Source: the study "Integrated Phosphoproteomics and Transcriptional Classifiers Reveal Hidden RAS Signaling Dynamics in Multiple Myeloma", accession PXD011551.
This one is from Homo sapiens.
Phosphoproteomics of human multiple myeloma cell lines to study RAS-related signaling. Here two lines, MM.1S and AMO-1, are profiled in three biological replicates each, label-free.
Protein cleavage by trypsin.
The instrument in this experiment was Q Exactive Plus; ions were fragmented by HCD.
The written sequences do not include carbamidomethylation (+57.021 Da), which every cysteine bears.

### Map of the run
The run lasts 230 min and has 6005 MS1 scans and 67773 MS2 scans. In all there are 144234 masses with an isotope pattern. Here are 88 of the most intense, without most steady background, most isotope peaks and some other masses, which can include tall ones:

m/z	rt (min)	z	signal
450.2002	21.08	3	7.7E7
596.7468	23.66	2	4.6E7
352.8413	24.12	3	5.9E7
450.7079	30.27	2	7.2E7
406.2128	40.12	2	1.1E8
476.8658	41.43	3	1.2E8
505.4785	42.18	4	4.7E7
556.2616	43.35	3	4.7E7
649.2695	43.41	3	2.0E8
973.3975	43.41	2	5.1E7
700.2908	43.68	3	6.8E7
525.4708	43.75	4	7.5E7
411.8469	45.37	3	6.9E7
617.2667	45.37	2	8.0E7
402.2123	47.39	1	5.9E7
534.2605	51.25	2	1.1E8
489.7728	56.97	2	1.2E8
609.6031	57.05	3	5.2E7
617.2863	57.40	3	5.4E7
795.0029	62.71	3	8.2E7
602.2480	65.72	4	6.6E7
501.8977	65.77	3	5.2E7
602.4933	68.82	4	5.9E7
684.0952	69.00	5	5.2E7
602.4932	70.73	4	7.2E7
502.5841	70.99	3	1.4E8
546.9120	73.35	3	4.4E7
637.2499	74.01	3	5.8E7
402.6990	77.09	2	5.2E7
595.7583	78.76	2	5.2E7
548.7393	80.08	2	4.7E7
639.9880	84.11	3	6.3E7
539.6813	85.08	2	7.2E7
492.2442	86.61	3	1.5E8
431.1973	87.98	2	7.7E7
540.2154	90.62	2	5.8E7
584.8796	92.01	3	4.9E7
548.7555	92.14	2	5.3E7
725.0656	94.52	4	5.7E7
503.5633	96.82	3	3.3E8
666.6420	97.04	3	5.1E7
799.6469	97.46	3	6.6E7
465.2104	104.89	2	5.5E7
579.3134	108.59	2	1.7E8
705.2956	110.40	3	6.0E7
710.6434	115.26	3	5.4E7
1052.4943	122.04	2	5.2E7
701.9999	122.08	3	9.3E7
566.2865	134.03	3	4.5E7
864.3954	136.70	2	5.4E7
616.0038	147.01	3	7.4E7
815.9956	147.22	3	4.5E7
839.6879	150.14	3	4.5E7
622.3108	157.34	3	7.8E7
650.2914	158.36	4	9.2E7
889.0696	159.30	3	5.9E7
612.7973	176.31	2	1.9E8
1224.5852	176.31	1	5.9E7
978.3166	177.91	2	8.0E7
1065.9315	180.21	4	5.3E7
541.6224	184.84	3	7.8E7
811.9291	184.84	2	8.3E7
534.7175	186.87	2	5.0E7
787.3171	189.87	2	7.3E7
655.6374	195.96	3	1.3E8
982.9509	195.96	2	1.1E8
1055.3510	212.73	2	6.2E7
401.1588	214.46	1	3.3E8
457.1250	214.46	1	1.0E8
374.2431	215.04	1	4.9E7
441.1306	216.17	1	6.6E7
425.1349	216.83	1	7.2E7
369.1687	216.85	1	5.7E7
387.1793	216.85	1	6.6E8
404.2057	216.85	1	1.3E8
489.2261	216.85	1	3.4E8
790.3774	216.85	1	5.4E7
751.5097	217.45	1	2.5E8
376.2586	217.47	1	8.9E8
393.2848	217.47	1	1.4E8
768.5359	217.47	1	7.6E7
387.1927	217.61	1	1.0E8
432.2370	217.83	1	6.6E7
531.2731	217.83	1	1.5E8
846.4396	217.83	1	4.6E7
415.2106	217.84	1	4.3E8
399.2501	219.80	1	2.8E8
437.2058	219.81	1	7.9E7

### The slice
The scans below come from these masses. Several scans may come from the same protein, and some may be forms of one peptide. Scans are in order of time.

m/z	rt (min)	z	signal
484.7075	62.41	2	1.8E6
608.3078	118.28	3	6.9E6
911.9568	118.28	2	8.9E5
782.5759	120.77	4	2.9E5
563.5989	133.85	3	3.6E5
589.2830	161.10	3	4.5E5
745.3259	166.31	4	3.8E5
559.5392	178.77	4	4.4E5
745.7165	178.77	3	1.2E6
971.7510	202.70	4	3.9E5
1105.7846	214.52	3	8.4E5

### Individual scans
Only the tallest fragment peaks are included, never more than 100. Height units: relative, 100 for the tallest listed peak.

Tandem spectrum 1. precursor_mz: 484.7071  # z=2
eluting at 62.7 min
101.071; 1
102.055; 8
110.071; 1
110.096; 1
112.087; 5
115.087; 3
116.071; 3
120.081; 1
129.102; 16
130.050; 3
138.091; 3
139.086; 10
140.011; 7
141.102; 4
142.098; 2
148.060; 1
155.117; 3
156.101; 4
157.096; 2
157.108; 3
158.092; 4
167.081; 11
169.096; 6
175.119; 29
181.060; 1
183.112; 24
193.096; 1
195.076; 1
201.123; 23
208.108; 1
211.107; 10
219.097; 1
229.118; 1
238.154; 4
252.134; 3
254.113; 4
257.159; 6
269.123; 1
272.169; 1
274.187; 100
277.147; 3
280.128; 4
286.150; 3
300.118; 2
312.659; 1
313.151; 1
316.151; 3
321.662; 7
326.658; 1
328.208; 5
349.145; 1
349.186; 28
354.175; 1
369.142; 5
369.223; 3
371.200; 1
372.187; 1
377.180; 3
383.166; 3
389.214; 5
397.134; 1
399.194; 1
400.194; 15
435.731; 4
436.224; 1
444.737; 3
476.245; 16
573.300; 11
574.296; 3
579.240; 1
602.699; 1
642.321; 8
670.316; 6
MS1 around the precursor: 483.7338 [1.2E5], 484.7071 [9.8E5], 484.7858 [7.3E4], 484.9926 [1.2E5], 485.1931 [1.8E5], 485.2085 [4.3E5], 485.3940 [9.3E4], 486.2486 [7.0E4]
Suggested sequence: EVS(ph)PSDVR [very high]
Protein: Protein ELYS (AHCTF1, Q8WYP5)
Ions assigned: 175.119 is y1, 274.187 is y2, 389.214 is y3, 476.245 is y4, 573.300 is y5, 229.118 is b2, 157.108 is y1-18, 158.092 is y1-17, 257.159 is y2-17, 371.200 is y3-18, 372.187 is y3-17, 642.321 is y6-98, 321.662 is y6-98^2+, 211.107 is b2-18, 102.055 is a1, 201.123 is a2, 300.118 is int PSD, 112.087 is imm(R-17)

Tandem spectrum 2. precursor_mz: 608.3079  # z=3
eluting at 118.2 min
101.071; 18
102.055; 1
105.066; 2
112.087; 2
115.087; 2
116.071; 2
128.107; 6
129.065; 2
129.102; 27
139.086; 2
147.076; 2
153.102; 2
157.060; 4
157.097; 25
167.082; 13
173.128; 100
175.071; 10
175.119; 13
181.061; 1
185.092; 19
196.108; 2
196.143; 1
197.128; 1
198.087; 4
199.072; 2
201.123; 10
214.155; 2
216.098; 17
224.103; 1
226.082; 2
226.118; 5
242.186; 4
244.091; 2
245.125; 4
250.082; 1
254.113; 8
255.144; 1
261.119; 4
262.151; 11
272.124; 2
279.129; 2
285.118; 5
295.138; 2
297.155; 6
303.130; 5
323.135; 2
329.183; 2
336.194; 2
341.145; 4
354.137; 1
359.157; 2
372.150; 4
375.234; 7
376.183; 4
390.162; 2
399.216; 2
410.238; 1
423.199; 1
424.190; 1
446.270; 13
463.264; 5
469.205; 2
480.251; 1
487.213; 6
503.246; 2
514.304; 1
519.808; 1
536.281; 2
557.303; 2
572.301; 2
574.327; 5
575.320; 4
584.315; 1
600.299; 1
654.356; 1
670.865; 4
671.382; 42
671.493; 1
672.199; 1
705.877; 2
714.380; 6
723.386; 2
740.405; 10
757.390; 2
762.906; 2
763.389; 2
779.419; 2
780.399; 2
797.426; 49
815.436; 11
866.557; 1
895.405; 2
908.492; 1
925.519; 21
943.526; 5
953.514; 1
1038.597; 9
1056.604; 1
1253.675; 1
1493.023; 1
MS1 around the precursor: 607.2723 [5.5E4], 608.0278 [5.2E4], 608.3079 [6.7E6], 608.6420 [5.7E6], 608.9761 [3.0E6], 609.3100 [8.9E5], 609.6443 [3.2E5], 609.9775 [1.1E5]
Suggested sequence: SLPSSSQLKGS(ph)PQAISR [very high]
Protein: Protein ELYS (AHCTF1, Q8WYP5)
Ions assigned: 175.119 is y1, 262.151 is y2, 375.234 is y3, 446.270 is y4, 574.327 is y5, 671.382 is y6, 336.194 is y6^2+, 895.405 is y8, 201.123 is b2, 245.125 is y2-17, 557.303 is y5-17, 654.356 is y6-17, 740.405 is y7-98, 797.426 is y8-98, 399.216 is y8-98^2+, 925.519 is y9-98, 463.264 is y9-98^2+, 503.246 is y9-18^2+, 1038.597 is y10-98, 519.808 is y10-98^2+, 670.865 is y13-98^2+, 714.380 is y14-98^2+, 762.906 is y15-98^2+, 173.128 is a2, 147.076 is int SS-28, 157.060 is int SS-18, 157.097 is int PS-28, 167.082 is int PS-18, 175.071 is int SS, 185.092 is int PS, 198.087 is int SQ-18, 216.098 is int SQ, 226.118 is int PQ, 242.186 is int LK, 254.113 is int PSS-18, 272.124 is int PSS, 285.118 is int SSQ-18, 297.155 is int PQA, 303.130 is int SSQ, 329.183 is int SQL, 359.157 is int PSSS, 390.162 is int SSSQ, 410.238 is int PQAI, 487.213 is int PSSSQ, 600.299 is int PSSSQL, 101.071 is imm(Q), 112.087 is imm(R-17)

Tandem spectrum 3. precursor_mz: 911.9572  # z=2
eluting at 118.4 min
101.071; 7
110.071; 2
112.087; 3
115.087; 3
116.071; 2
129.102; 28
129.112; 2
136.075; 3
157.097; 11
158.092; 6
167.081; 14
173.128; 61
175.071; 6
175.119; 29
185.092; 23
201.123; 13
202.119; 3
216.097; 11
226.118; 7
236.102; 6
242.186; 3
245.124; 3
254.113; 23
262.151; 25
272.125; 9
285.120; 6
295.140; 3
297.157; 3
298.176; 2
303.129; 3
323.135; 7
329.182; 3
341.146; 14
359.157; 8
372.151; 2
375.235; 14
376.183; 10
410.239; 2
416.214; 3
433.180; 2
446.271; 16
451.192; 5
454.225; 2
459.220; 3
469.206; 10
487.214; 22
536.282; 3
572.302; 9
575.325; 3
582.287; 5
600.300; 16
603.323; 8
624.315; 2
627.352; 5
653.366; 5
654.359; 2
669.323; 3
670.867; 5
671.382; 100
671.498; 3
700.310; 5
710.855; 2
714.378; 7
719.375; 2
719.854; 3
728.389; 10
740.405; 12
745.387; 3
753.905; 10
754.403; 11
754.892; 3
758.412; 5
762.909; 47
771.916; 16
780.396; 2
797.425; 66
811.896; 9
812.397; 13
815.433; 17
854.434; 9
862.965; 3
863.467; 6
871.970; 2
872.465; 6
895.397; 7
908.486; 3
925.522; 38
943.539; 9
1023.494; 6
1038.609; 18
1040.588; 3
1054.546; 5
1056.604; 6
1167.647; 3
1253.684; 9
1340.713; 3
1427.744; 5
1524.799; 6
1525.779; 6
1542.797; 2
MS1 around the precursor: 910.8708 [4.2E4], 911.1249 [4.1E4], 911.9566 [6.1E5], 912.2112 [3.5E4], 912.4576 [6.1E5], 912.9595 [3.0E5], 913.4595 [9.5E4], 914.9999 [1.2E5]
The same neutral mass as scan 2, at another charge and at about the same time. Recurring here: that scan's b2, y1, y2, y3, y4, y6 and y8.
Suggested sequence: SLPSSSQLKGS(ph)PQAISR [very high]
Protein: Protein ELYS (AHCTF1, Q8WYP5)
Ions assigned: 175.119 is y1, 262.151 is y2, 375.235 is y3, 446.271 is y4, 671.382 is y6, 895.397 is y8, 1023.494 is y9, 719.854 is y13^2+, 811.896 is y15^2+, 201.123 is b2, 298.176 is b3, 158.092 is y1-17, 245.124 is y2-17, 653.366 is y6-18, 654.359 is y6-17, 740.405 is y7-98, 797.425 is y8-98, 925.522 is y9-98, 1038.609 is y10-98, 624.315 is y11-17^2+, 1253.684 is y12-98, 627.352 is y12-98^2+, 1340.713 is y13-98, 670.867 is y13-98^2+, 710.855 is y13-18^2+, 1427.744 is y14-98, 714.378 is y14-98^2+, 1524.799 is y15-98, 762.909 is y15-98^2+, 454.225 is b5-18, 669.323 is b7-18, 1054.546 is b11-98, 173.128 is a2, 862.965 is precursor-98^2+, 157.097 is int PS-28, 167.081 is int PS-18, 175.071 is int SS, 185.092 is int PS, 216.097 is int SQ, 226.118 is int PQ, 242.186 is int LK, 254.113 is int PSS-18, 272.125 is int PSS, 285.120 is int SSQ-18, 297.157 is int PQA, 303.129 is int SSQ, 329.182 is int SQL, 359.157 is int PSSS, 410.239 is int PQAI, 416.214 is int SSQL, 487.214 is int PSSSQ, 600.300 is int PSSSQL, 101.071 is imm(Q), 112.087 is imm(R-17), 129.112 is imm(R), 812.397 is y15^2+ iso1

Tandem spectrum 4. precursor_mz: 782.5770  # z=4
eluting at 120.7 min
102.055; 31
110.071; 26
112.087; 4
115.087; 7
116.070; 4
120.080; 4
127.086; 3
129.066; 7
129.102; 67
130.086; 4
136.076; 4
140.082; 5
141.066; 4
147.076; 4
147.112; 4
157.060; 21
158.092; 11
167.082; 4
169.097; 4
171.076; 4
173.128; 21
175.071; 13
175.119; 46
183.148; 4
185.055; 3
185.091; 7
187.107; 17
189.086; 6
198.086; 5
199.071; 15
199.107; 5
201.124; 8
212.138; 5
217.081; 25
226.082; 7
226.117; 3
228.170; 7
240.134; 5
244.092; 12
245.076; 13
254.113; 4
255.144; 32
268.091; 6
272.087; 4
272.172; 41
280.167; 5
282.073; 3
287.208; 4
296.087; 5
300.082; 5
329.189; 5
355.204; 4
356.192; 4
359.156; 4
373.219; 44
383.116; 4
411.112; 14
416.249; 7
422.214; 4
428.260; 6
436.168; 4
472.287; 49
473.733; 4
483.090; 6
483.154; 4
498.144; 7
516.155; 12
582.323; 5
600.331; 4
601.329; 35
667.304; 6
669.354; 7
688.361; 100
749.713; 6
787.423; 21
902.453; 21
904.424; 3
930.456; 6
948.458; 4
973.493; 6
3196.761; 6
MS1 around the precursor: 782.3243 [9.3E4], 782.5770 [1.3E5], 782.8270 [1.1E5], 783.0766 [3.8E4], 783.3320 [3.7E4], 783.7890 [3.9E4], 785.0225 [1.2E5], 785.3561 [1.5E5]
Suggested sequence: KVTSPSSSSSS(ph)SSSDSESDDEADVSEVTPR isolated at M+1 [very low] or KVTSPSSSSSSS(ph)SSDSESDDEADVSEVTPR isolated at M+1 [very low] or KVTSPSS(ph)SSSSSSSDSESDDEADVSEVTPR isolated at M+1 [very low] or KVTSPSSSSSSSS(ph)SDSESDDEADVSEVTPR isolated at M+1 [very low]
Protein: Isoform 2 of NADH dehydrogenase [ubiquinone] flavoprotein 3, mitochondrial (NDUFV3, P56181-2), if the peptide is right
Ions assigned for the first candidate: 175.119 is y1, 272.172 is y2, 373.219 is y3, 472.287 is y4, 601.329 is y5, 688.361 is y6, 787.423 is y7, 902.453 is y8, 973.493 is y9, 228.170 is b2, 416.249 is b4, 600.331 is b6, 948.458 is b10, 158.092 is y1-17, 255.144 is y2-17, 355.204 is y3-18, 356.192 is y3-17, 582.323 is b6-18, 669.354 is b7-18, 422.214 is b9-18^2+, 930.456 is b10-18, 147.076 is int SS-28, 157.060 is int SS-18, 167.082 is int SP-18, 169.097 is int VS-18, 171.076 is int TS-18, 173.128 is int VT-28, 175.071 is int SS, 185.091 is int SP, 187.107 is int VS, 189.086 is int TS, 199.071 is int SE-18, 199.107 is int TP, 201.124 is int VT, 217.081 is int SE, 245.076 is int DE, 359.156 is int SPSS, 102.055 is imm(E), 112.087 is imm(R-17)

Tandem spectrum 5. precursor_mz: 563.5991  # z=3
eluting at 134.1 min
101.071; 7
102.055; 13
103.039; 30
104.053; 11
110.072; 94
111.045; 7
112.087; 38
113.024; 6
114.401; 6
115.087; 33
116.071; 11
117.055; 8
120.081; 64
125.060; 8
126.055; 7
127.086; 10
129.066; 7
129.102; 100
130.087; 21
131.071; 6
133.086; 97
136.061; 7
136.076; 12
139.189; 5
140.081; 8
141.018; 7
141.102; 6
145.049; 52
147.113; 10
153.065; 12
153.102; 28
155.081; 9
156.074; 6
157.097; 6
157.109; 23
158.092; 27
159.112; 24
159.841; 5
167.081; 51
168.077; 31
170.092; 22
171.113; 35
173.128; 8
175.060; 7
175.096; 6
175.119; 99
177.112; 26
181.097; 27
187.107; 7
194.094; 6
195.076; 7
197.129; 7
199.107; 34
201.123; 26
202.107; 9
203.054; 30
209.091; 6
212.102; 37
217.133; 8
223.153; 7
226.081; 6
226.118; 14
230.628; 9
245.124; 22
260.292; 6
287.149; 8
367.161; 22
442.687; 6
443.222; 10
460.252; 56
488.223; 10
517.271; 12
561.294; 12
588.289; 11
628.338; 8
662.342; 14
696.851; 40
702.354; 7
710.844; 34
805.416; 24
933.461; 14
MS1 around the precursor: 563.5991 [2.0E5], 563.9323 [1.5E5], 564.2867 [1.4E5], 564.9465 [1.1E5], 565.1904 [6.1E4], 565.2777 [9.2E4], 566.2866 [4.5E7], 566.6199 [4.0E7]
Suggested sequence: TPS(ph)SFRQPFTPTSR [high]
Protein: Nuclear pore complex protein Nup107 (NUP107, P57740)
Ions assigned: 175.119 is y1, 460.252 is y4, 230.628 is y4^2+, 561.294 is y5, 805.416 is y7, 933.461 is y8, 662.342 is y11^2+, 199.107 is b2, 442.687 is b7^2+, 157.109 is y1-18, 158.092 is y1-17, 245.124 is y2-17, 443.222 is y4-17, 696.851 is y12-98^2+, 181.097 is b2-18, 171.113 is a2, 101.071 is imm(Q), 112.087 is imm(R-17), 120.081 is imm(F)

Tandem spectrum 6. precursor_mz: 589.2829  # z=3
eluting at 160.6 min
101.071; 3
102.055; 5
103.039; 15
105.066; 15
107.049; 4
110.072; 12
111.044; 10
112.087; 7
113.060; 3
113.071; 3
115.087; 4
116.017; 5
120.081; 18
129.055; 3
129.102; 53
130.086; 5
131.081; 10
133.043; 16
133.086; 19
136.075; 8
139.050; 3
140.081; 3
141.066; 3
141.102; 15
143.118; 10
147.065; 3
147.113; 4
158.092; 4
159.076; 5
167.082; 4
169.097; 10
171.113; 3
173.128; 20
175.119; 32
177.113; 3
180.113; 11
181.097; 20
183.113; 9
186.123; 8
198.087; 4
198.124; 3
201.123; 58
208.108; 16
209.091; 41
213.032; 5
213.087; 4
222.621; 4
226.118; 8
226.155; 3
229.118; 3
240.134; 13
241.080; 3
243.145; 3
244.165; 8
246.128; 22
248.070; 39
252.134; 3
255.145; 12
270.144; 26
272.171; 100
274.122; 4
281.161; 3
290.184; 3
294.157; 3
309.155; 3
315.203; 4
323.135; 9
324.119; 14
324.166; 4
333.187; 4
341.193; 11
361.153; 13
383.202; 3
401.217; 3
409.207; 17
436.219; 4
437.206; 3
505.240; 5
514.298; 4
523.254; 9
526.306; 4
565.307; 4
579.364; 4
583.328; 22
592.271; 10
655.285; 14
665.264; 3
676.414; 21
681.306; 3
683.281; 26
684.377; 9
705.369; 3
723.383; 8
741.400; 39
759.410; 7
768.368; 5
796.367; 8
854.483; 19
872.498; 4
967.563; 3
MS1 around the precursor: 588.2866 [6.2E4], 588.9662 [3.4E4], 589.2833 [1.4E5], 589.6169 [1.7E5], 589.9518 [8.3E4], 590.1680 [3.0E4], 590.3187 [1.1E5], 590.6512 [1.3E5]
Suggested sequence: QPDISCILGTGGKS(ph)PR [very high]
Protein: Nuclear pore complex protein Nup107 (NUP107, P57740)
Ions assigned: 175.119 is y1, 272.171 is y2, 681.306 is y6, 226.118 is b2, 796.367 is b15^2+, 158.092 is y1-17, 255.145 is y2-17, 341.193 is y3-98, 526.306 is y5-98, 583.328 is y6-98, 684.377 is y7-98, 741.400 is y8-98, 854.483 is y9-98, 967.563 is y10-98, 208.108 is b2-18, 209.091 is b2-17, 323.135 is b3-18, 324.119 is b3-17, 436.219 is b4-18, 437.206 is b4-17, 523.254 is b5-18, 683.281 is b6-18, 101.071 is a1, 198.124 is a2, 243.145 is int GGK, 361.153 is int ISC, 112.087 is imm(R-17), 133.043 is imm(C(cam))

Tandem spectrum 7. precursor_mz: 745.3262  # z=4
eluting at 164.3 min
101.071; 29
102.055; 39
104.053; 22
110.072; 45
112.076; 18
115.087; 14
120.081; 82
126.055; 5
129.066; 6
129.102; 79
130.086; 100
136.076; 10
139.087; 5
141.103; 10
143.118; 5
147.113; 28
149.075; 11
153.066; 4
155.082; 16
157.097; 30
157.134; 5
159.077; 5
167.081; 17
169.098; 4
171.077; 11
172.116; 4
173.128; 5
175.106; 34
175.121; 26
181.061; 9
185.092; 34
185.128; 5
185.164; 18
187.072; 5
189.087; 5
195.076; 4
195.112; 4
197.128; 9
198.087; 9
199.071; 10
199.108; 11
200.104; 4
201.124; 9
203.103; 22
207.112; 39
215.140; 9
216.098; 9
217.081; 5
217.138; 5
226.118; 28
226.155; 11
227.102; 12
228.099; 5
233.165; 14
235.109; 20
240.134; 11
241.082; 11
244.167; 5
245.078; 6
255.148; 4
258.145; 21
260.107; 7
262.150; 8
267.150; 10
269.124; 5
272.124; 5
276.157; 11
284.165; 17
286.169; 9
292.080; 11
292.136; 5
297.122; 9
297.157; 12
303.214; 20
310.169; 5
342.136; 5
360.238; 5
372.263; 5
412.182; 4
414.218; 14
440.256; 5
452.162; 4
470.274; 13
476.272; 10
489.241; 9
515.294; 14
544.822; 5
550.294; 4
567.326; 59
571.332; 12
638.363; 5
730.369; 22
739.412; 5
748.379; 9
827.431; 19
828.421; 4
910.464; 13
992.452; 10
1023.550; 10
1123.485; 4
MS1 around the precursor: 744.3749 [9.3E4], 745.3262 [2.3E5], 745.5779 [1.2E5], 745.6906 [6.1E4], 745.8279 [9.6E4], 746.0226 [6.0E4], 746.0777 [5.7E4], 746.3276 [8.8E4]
Suggested sequence: TTSFFLNS(ph)PEKEHQEMDEGSQSLEK [moderate] or TTS(ph)FFLNSPEKEHQEMDEGSQSLEK [very low]
Protein: Protein ELYS (AHCTF1, Q8WYP5)
Ions assigned for the first candidate: 147.113 is y1, 276.157 is y2, 476.272 is y4, 748.379 is y7, 992.452 is y9, 1123.485 is y10, 203.103 is b2, 129.102 is y1-18, 130.086 is y1-17, 258.145 is y2-18, 730.369 is y7-18, 185.092 is b2-18, 272.124 is b3-18, 175.106 is a2, 101.071 is imm(Q), 102.055 is imm(E), 104.053 is imm(M), 110.072 is imm(H), 120.081 is imm(F)

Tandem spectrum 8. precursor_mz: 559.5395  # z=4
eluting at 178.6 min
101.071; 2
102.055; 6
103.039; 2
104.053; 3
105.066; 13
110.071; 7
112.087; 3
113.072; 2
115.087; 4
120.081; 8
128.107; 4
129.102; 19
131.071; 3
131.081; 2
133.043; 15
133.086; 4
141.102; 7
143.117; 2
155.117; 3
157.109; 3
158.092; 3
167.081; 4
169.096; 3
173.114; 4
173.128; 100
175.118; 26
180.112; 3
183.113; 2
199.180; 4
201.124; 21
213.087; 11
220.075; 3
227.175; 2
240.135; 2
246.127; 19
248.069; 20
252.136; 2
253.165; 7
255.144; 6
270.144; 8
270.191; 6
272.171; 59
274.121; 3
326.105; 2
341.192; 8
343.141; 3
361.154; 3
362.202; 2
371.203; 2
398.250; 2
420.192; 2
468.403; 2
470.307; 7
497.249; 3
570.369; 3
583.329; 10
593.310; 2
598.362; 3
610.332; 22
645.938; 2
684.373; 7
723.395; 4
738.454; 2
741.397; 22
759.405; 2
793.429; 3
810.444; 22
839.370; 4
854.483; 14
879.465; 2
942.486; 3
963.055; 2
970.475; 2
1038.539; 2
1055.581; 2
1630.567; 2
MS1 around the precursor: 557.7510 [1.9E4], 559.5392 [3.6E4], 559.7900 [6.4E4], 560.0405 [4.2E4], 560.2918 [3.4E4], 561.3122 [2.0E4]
Suggested sequence: SLLRQPDISCILGTGGKS(ph)PR [very high]
Protein: Nuclear pore complex protein Nup107 (NUP107, P57740)
Ions assigned: 175.118 is y1, 272.171 is y2, 839.370 is y8, 420.192 is y8^2+, 201.124 is b2, 470.307 is b4, 598.362 is b5, 810.444 is b7, 157.109 is y1-18, 158.092 is y1-17, 255.144 is y2-17, 341.192 is y3-98, 583.329 is y6-98, 684.373 is y7-98, 741.397 is y8-98, 371.203 is y8-98^2+, 854.483 is y9-98, 183.113 is b2-18, 173.128 is a2, 570.369 is a5, 199.180 is int LL-28, 213.087 is int PD, 220.075 is int SC-28, 227.175 is int LL, 246.127 is int CI-28, 248.069 is int SC, 270.191 is int LR, 274.121 is int CI, 343.141 is int ISC-18, 361.154 is int ISC, 398.250 is int LRQ, 497.249 is int RQPD, 101.071 is imm(Q), 112.087 is imm(R-17), 133.043 is imm(C(cam))

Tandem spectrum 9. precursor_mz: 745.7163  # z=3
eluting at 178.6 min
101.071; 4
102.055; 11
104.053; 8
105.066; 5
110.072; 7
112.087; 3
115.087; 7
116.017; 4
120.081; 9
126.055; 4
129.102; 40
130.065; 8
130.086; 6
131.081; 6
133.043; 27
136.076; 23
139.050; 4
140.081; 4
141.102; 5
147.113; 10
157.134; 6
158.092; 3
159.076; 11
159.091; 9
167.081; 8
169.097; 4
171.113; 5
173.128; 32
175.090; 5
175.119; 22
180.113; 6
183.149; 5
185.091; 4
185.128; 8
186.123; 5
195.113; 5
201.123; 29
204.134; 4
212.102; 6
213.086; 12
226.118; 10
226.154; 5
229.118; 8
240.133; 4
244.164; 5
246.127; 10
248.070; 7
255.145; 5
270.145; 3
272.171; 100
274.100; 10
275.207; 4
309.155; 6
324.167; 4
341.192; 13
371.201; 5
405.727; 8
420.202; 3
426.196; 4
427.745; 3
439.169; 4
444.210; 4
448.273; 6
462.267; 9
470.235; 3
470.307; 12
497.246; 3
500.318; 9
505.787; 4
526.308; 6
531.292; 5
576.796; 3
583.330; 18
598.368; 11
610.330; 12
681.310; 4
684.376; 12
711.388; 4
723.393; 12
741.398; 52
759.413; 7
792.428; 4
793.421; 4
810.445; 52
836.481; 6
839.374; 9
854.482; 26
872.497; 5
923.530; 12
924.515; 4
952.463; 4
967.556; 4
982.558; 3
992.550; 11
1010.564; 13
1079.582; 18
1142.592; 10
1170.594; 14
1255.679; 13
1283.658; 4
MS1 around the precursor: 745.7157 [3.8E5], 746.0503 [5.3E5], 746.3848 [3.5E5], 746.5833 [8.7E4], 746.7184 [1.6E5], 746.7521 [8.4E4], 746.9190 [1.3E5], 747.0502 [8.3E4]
The same neutral mass as scan 8, in a different charge state and at about the same time. The peaks in common include scan 8's b2, b4, b5, b7, y1, y2 and y8.
Suggested sequence: SLLRQPDISCILGTGGKS(ph)PR [very high]
Protein: Nuclear pore complex protein Nup107 (NUP107, P57740)
Ions assigned: 175.119 is y1, 272.171 is y2, 439.169 is y3, 681.310 is y6, 839.374 is y8, 952.463 is y9, 201.123 is b2, 470.307 is b4, 598.368 is b5, 810.445 is b7, 405.727 is b7^2+, 923.530 is b8, 462.267 is b8^2+, 1010.564 is b9, 505.787 is b9^2+, 1170.594 is b10, 158.092 is y1-17, 255.145 is y2-17, 341.192 is y3-98, 526.308 is y5-98, 583.330 is y6-98, 684.376 is y7-98, 741.398 is y8-98, 371.201 is y8-98^2+, 854.482 is y9-98, 427.745 is y9-98^2+, 967.556 is y10-98, 792.428 is b7-18, 793.421 is b7-17, 992.550 is b9-18, 576.796 is b10-18^2+, 173.128 is a2, 1142.592 is a10, 131.081 is int GT-28, 159.076 is int GT, 171.113 is int LG, 185.091 is int PD-28, 186.123 is int GK, 213.086 is int PD, 226.118 is int QP, 229.118 is int DI, 248.070 is int SC, 497.246 is int RQPD, 101.071 is imm(Q), 112.087 is imm(R-17), 133.043 is imm(C(cam))

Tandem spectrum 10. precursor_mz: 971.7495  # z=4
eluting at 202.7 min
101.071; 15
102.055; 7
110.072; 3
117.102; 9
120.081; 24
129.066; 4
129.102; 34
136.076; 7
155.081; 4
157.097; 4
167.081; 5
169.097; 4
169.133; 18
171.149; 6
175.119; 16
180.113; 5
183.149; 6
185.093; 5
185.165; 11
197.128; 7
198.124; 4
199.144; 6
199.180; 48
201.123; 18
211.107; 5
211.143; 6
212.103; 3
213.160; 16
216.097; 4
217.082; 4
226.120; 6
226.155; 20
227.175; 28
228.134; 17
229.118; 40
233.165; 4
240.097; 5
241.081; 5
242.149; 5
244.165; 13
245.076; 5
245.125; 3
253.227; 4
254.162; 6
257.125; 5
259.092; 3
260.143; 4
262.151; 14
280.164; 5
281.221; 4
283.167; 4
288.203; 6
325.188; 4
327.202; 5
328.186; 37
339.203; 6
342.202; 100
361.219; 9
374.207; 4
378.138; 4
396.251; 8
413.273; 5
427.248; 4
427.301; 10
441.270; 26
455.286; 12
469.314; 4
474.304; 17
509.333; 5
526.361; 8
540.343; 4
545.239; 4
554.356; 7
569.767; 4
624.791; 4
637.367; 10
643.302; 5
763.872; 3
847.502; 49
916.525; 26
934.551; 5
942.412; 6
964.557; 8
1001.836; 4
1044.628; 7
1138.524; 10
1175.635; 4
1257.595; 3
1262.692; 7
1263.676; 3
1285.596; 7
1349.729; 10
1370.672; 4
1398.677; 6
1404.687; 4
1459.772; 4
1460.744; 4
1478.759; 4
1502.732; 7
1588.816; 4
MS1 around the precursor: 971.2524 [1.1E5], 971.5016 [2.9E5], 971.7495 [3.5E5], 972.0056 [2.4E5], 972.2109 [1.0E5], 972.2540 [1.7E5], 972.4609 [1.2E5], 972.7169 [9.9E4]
Suggested sequence: LLDLVVQPVPRPSQCSEFIQQSSMKS(ph)PLYLVSR isolated at M+2 [high]
Protein: Protein ELYS (AHCTF1, Q8WYP5)
Ions assigned: 175.119 is y1, 262.151 is y2, 361.219 is y3, 474.304 is y4, 637.367 is y5, 847.502 is y7, 1502.732 is y25^2+, 227.175 is b2, 342.202 is b3, 455.286 is b4, 554.356 is b5, 245.125 is y2-17, 916.525 is y8-98, 1044.628 is y9-98, 1262.692 is y11-98, 1349.729 is y12-98, 199.180 is a2, 526.361 is a5, 157.097 is int PS-28, 167.081 is int PS-18, 169.133 is int PV-28, 171.149 is int VV-28, 183.149 is int PL-28, 185.093 is int PS, 185.165 is int LV-28, 197.128 is int PV, 198.124 is int QP-28, 199.144 is int VV, 201.123 is int LD-28, 211.143 is int PL, 213.160 is int LV, 216.097 is int SQ, 217.082 is int SE, 226.120 is int QP, 228.134 is int VQ, 229.118 is int LD, 242.149 is int IQ, 254.162 is int PR, 257.125 is int QQ, 260.143 is int MK, 325.188 is int VQP, 327.202 is int VVQ, 328.186 is int DLV, 374.207 is int PLY, 441.270 is int LDLV, 101.071 is imm(Q), 102.055 is imm(E), 120.081 is imm(F), 136.076 is imm(Y)

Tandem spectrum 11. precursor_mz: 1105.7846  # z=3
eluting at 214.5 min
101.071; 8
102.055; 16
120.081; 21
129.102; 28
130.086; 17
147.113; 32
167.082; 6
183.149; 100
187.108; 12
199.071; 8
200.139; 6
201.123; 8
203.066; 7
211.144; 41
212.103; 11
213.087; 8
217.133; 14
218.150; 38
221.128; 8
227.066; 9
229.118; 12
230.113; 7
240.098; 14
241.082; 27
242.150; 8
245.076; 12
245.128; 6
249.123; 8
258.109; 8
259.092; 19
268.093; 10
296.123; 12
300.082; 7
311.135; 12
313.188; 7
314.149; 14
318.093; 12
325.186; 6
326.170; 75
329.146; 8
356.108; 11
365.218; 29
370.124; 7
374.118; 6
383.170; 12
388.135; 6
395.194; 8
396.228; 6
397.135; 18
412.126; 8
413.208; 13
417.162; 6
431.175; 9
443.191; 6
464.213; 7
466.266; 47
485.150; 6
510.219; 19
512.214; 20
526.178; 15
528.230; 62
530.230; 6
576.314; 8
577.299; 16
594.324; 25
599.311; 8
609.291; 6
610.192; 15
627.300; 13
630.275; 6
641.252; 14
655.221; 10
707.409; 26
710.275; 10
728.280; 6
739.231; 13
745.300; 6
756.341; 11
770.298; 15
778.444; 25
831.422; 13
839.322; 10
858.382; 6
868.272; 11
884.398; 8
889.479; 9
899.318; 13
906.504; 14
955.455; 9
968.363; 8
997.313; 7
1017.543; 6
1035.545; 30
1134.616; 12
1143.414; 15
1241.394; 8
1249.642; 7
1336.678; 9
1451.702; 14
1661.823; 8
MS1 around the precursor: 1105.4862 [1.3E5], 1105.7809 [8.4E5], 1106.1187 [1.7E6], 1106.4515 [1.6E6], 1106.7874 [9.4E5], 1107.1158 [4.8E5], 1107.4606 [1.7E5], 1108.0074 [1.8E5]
Suggested sequence: ES(ph)PFSS(ph)EEEEEDVPLDSDVEQALQTFAK [low] or ES(ph)PFS(ph)SEEEEEDVPLDSDVEQALQTFAK [low] or ESPFS(ph)S(ph)EEEEEDVPLDSDVEQALQTFAK [very low]
Protein: [F-actin]-monooxygenase MICAL1 (MICAL1, Q8TDZ2)
Ions assigned for the first candidate: 147.113 is y1, 218.150 is y2, 365.218 is y3, 466.266 is y4, 594.324 is y5, 707.409 is y6, 778.444 is y7, 906.504 is y8, 1035.545 is y9, 1134.616 is y10, 1249.642 is y11, 1336.678 is y12, 1451.702 is y13, 1661.823 is y15, 831.422 is y15^2+, 129.102 is y1-18, 130.086 is y1-17, 200.139 is y2-18, 201.123 is y2-17, 576.314 is y5-18, 577.299 is y5-17, 889.479 is y8-17, 1017.543 is y9-18, 199.071 is b2-98, 296.123 is b3-98, 443.191 is b4-98, 610.192 is b5-18, 102.055 is a1, 300.082 is int DSD-18, 311.135 is int EQA-18, 313.188 is int QAL, 318.093 is int DSD, 326.170 is int PLD, 329.146 is int EQA, 356.108 is int EED-18, 370.124 is int EEE-18, 374.118 is int EED, 388.135 is int EEE, 412.126 is int S(ph)PF, 417.162 is int DSDV, 431.175 is int LDSD, 528.230 is int PLDSD, 627.300 is int PLDSDV, 101.071 is imm(Q), 120.081 is imm(F)

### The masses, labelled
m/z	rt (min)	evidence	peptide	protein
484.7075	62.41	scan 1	EVS(ph)PSDVR	AHCTF1
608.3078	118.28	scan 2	SLPSSSQLKGS(ph)PQAISR	AHCTF1
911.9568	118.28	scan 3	SLPSSSQLKGS(ph)PQAISR	AHCTF1
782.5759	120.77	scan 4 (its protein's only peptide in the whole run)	KVTSPSSSSSS(ph)SSSDSESDDEADVSEVTPR isolated at M+1 (only a guess)	NDUFV3, if the peptide is right (rests on one peptide)
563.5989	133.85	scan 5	TPS(ph)SFRQPFTPTSR	NUP107
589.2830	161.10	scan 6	QPDISCILGTGGKS(ph)PR	NUP107
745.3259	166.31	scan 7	TTSFFLNS(ph)PEKEHQEMDEGSQSLEK (site uncertain)	AHCTF1
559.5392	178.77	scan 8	SLLRQPDISCILGTGGKS(ph)PR	NUP107
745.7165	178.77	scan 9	SLLRQPDISCILGTGGKS(ph)PR	NUP107
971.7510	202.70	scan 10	LLDLVVQPVPRPSQCSEFIQQSSMKS(ph)PLYLVSR isolated at M+2	AHCTF1
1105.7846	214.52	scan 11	ES(ph)PFSS(ph)EEEEEDVPLDSDVEQALQTFAK (site uncertain)	MICAL1

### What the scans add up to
- Scans 1, 2, 3, 7 and 10: 4 peptides of Protein ELYS (AHCTF1, Q8WYP5). These scans cover residues 1117-1166, 1276-1300 and 1942-1949 of its 2266 residues.
- Scans 5, 6, 8 and 9: 3 peptides of Nuclear pore complex protein Nup107 (NUP107, P57740). These scans cover residues 55-88 of its 925 residues.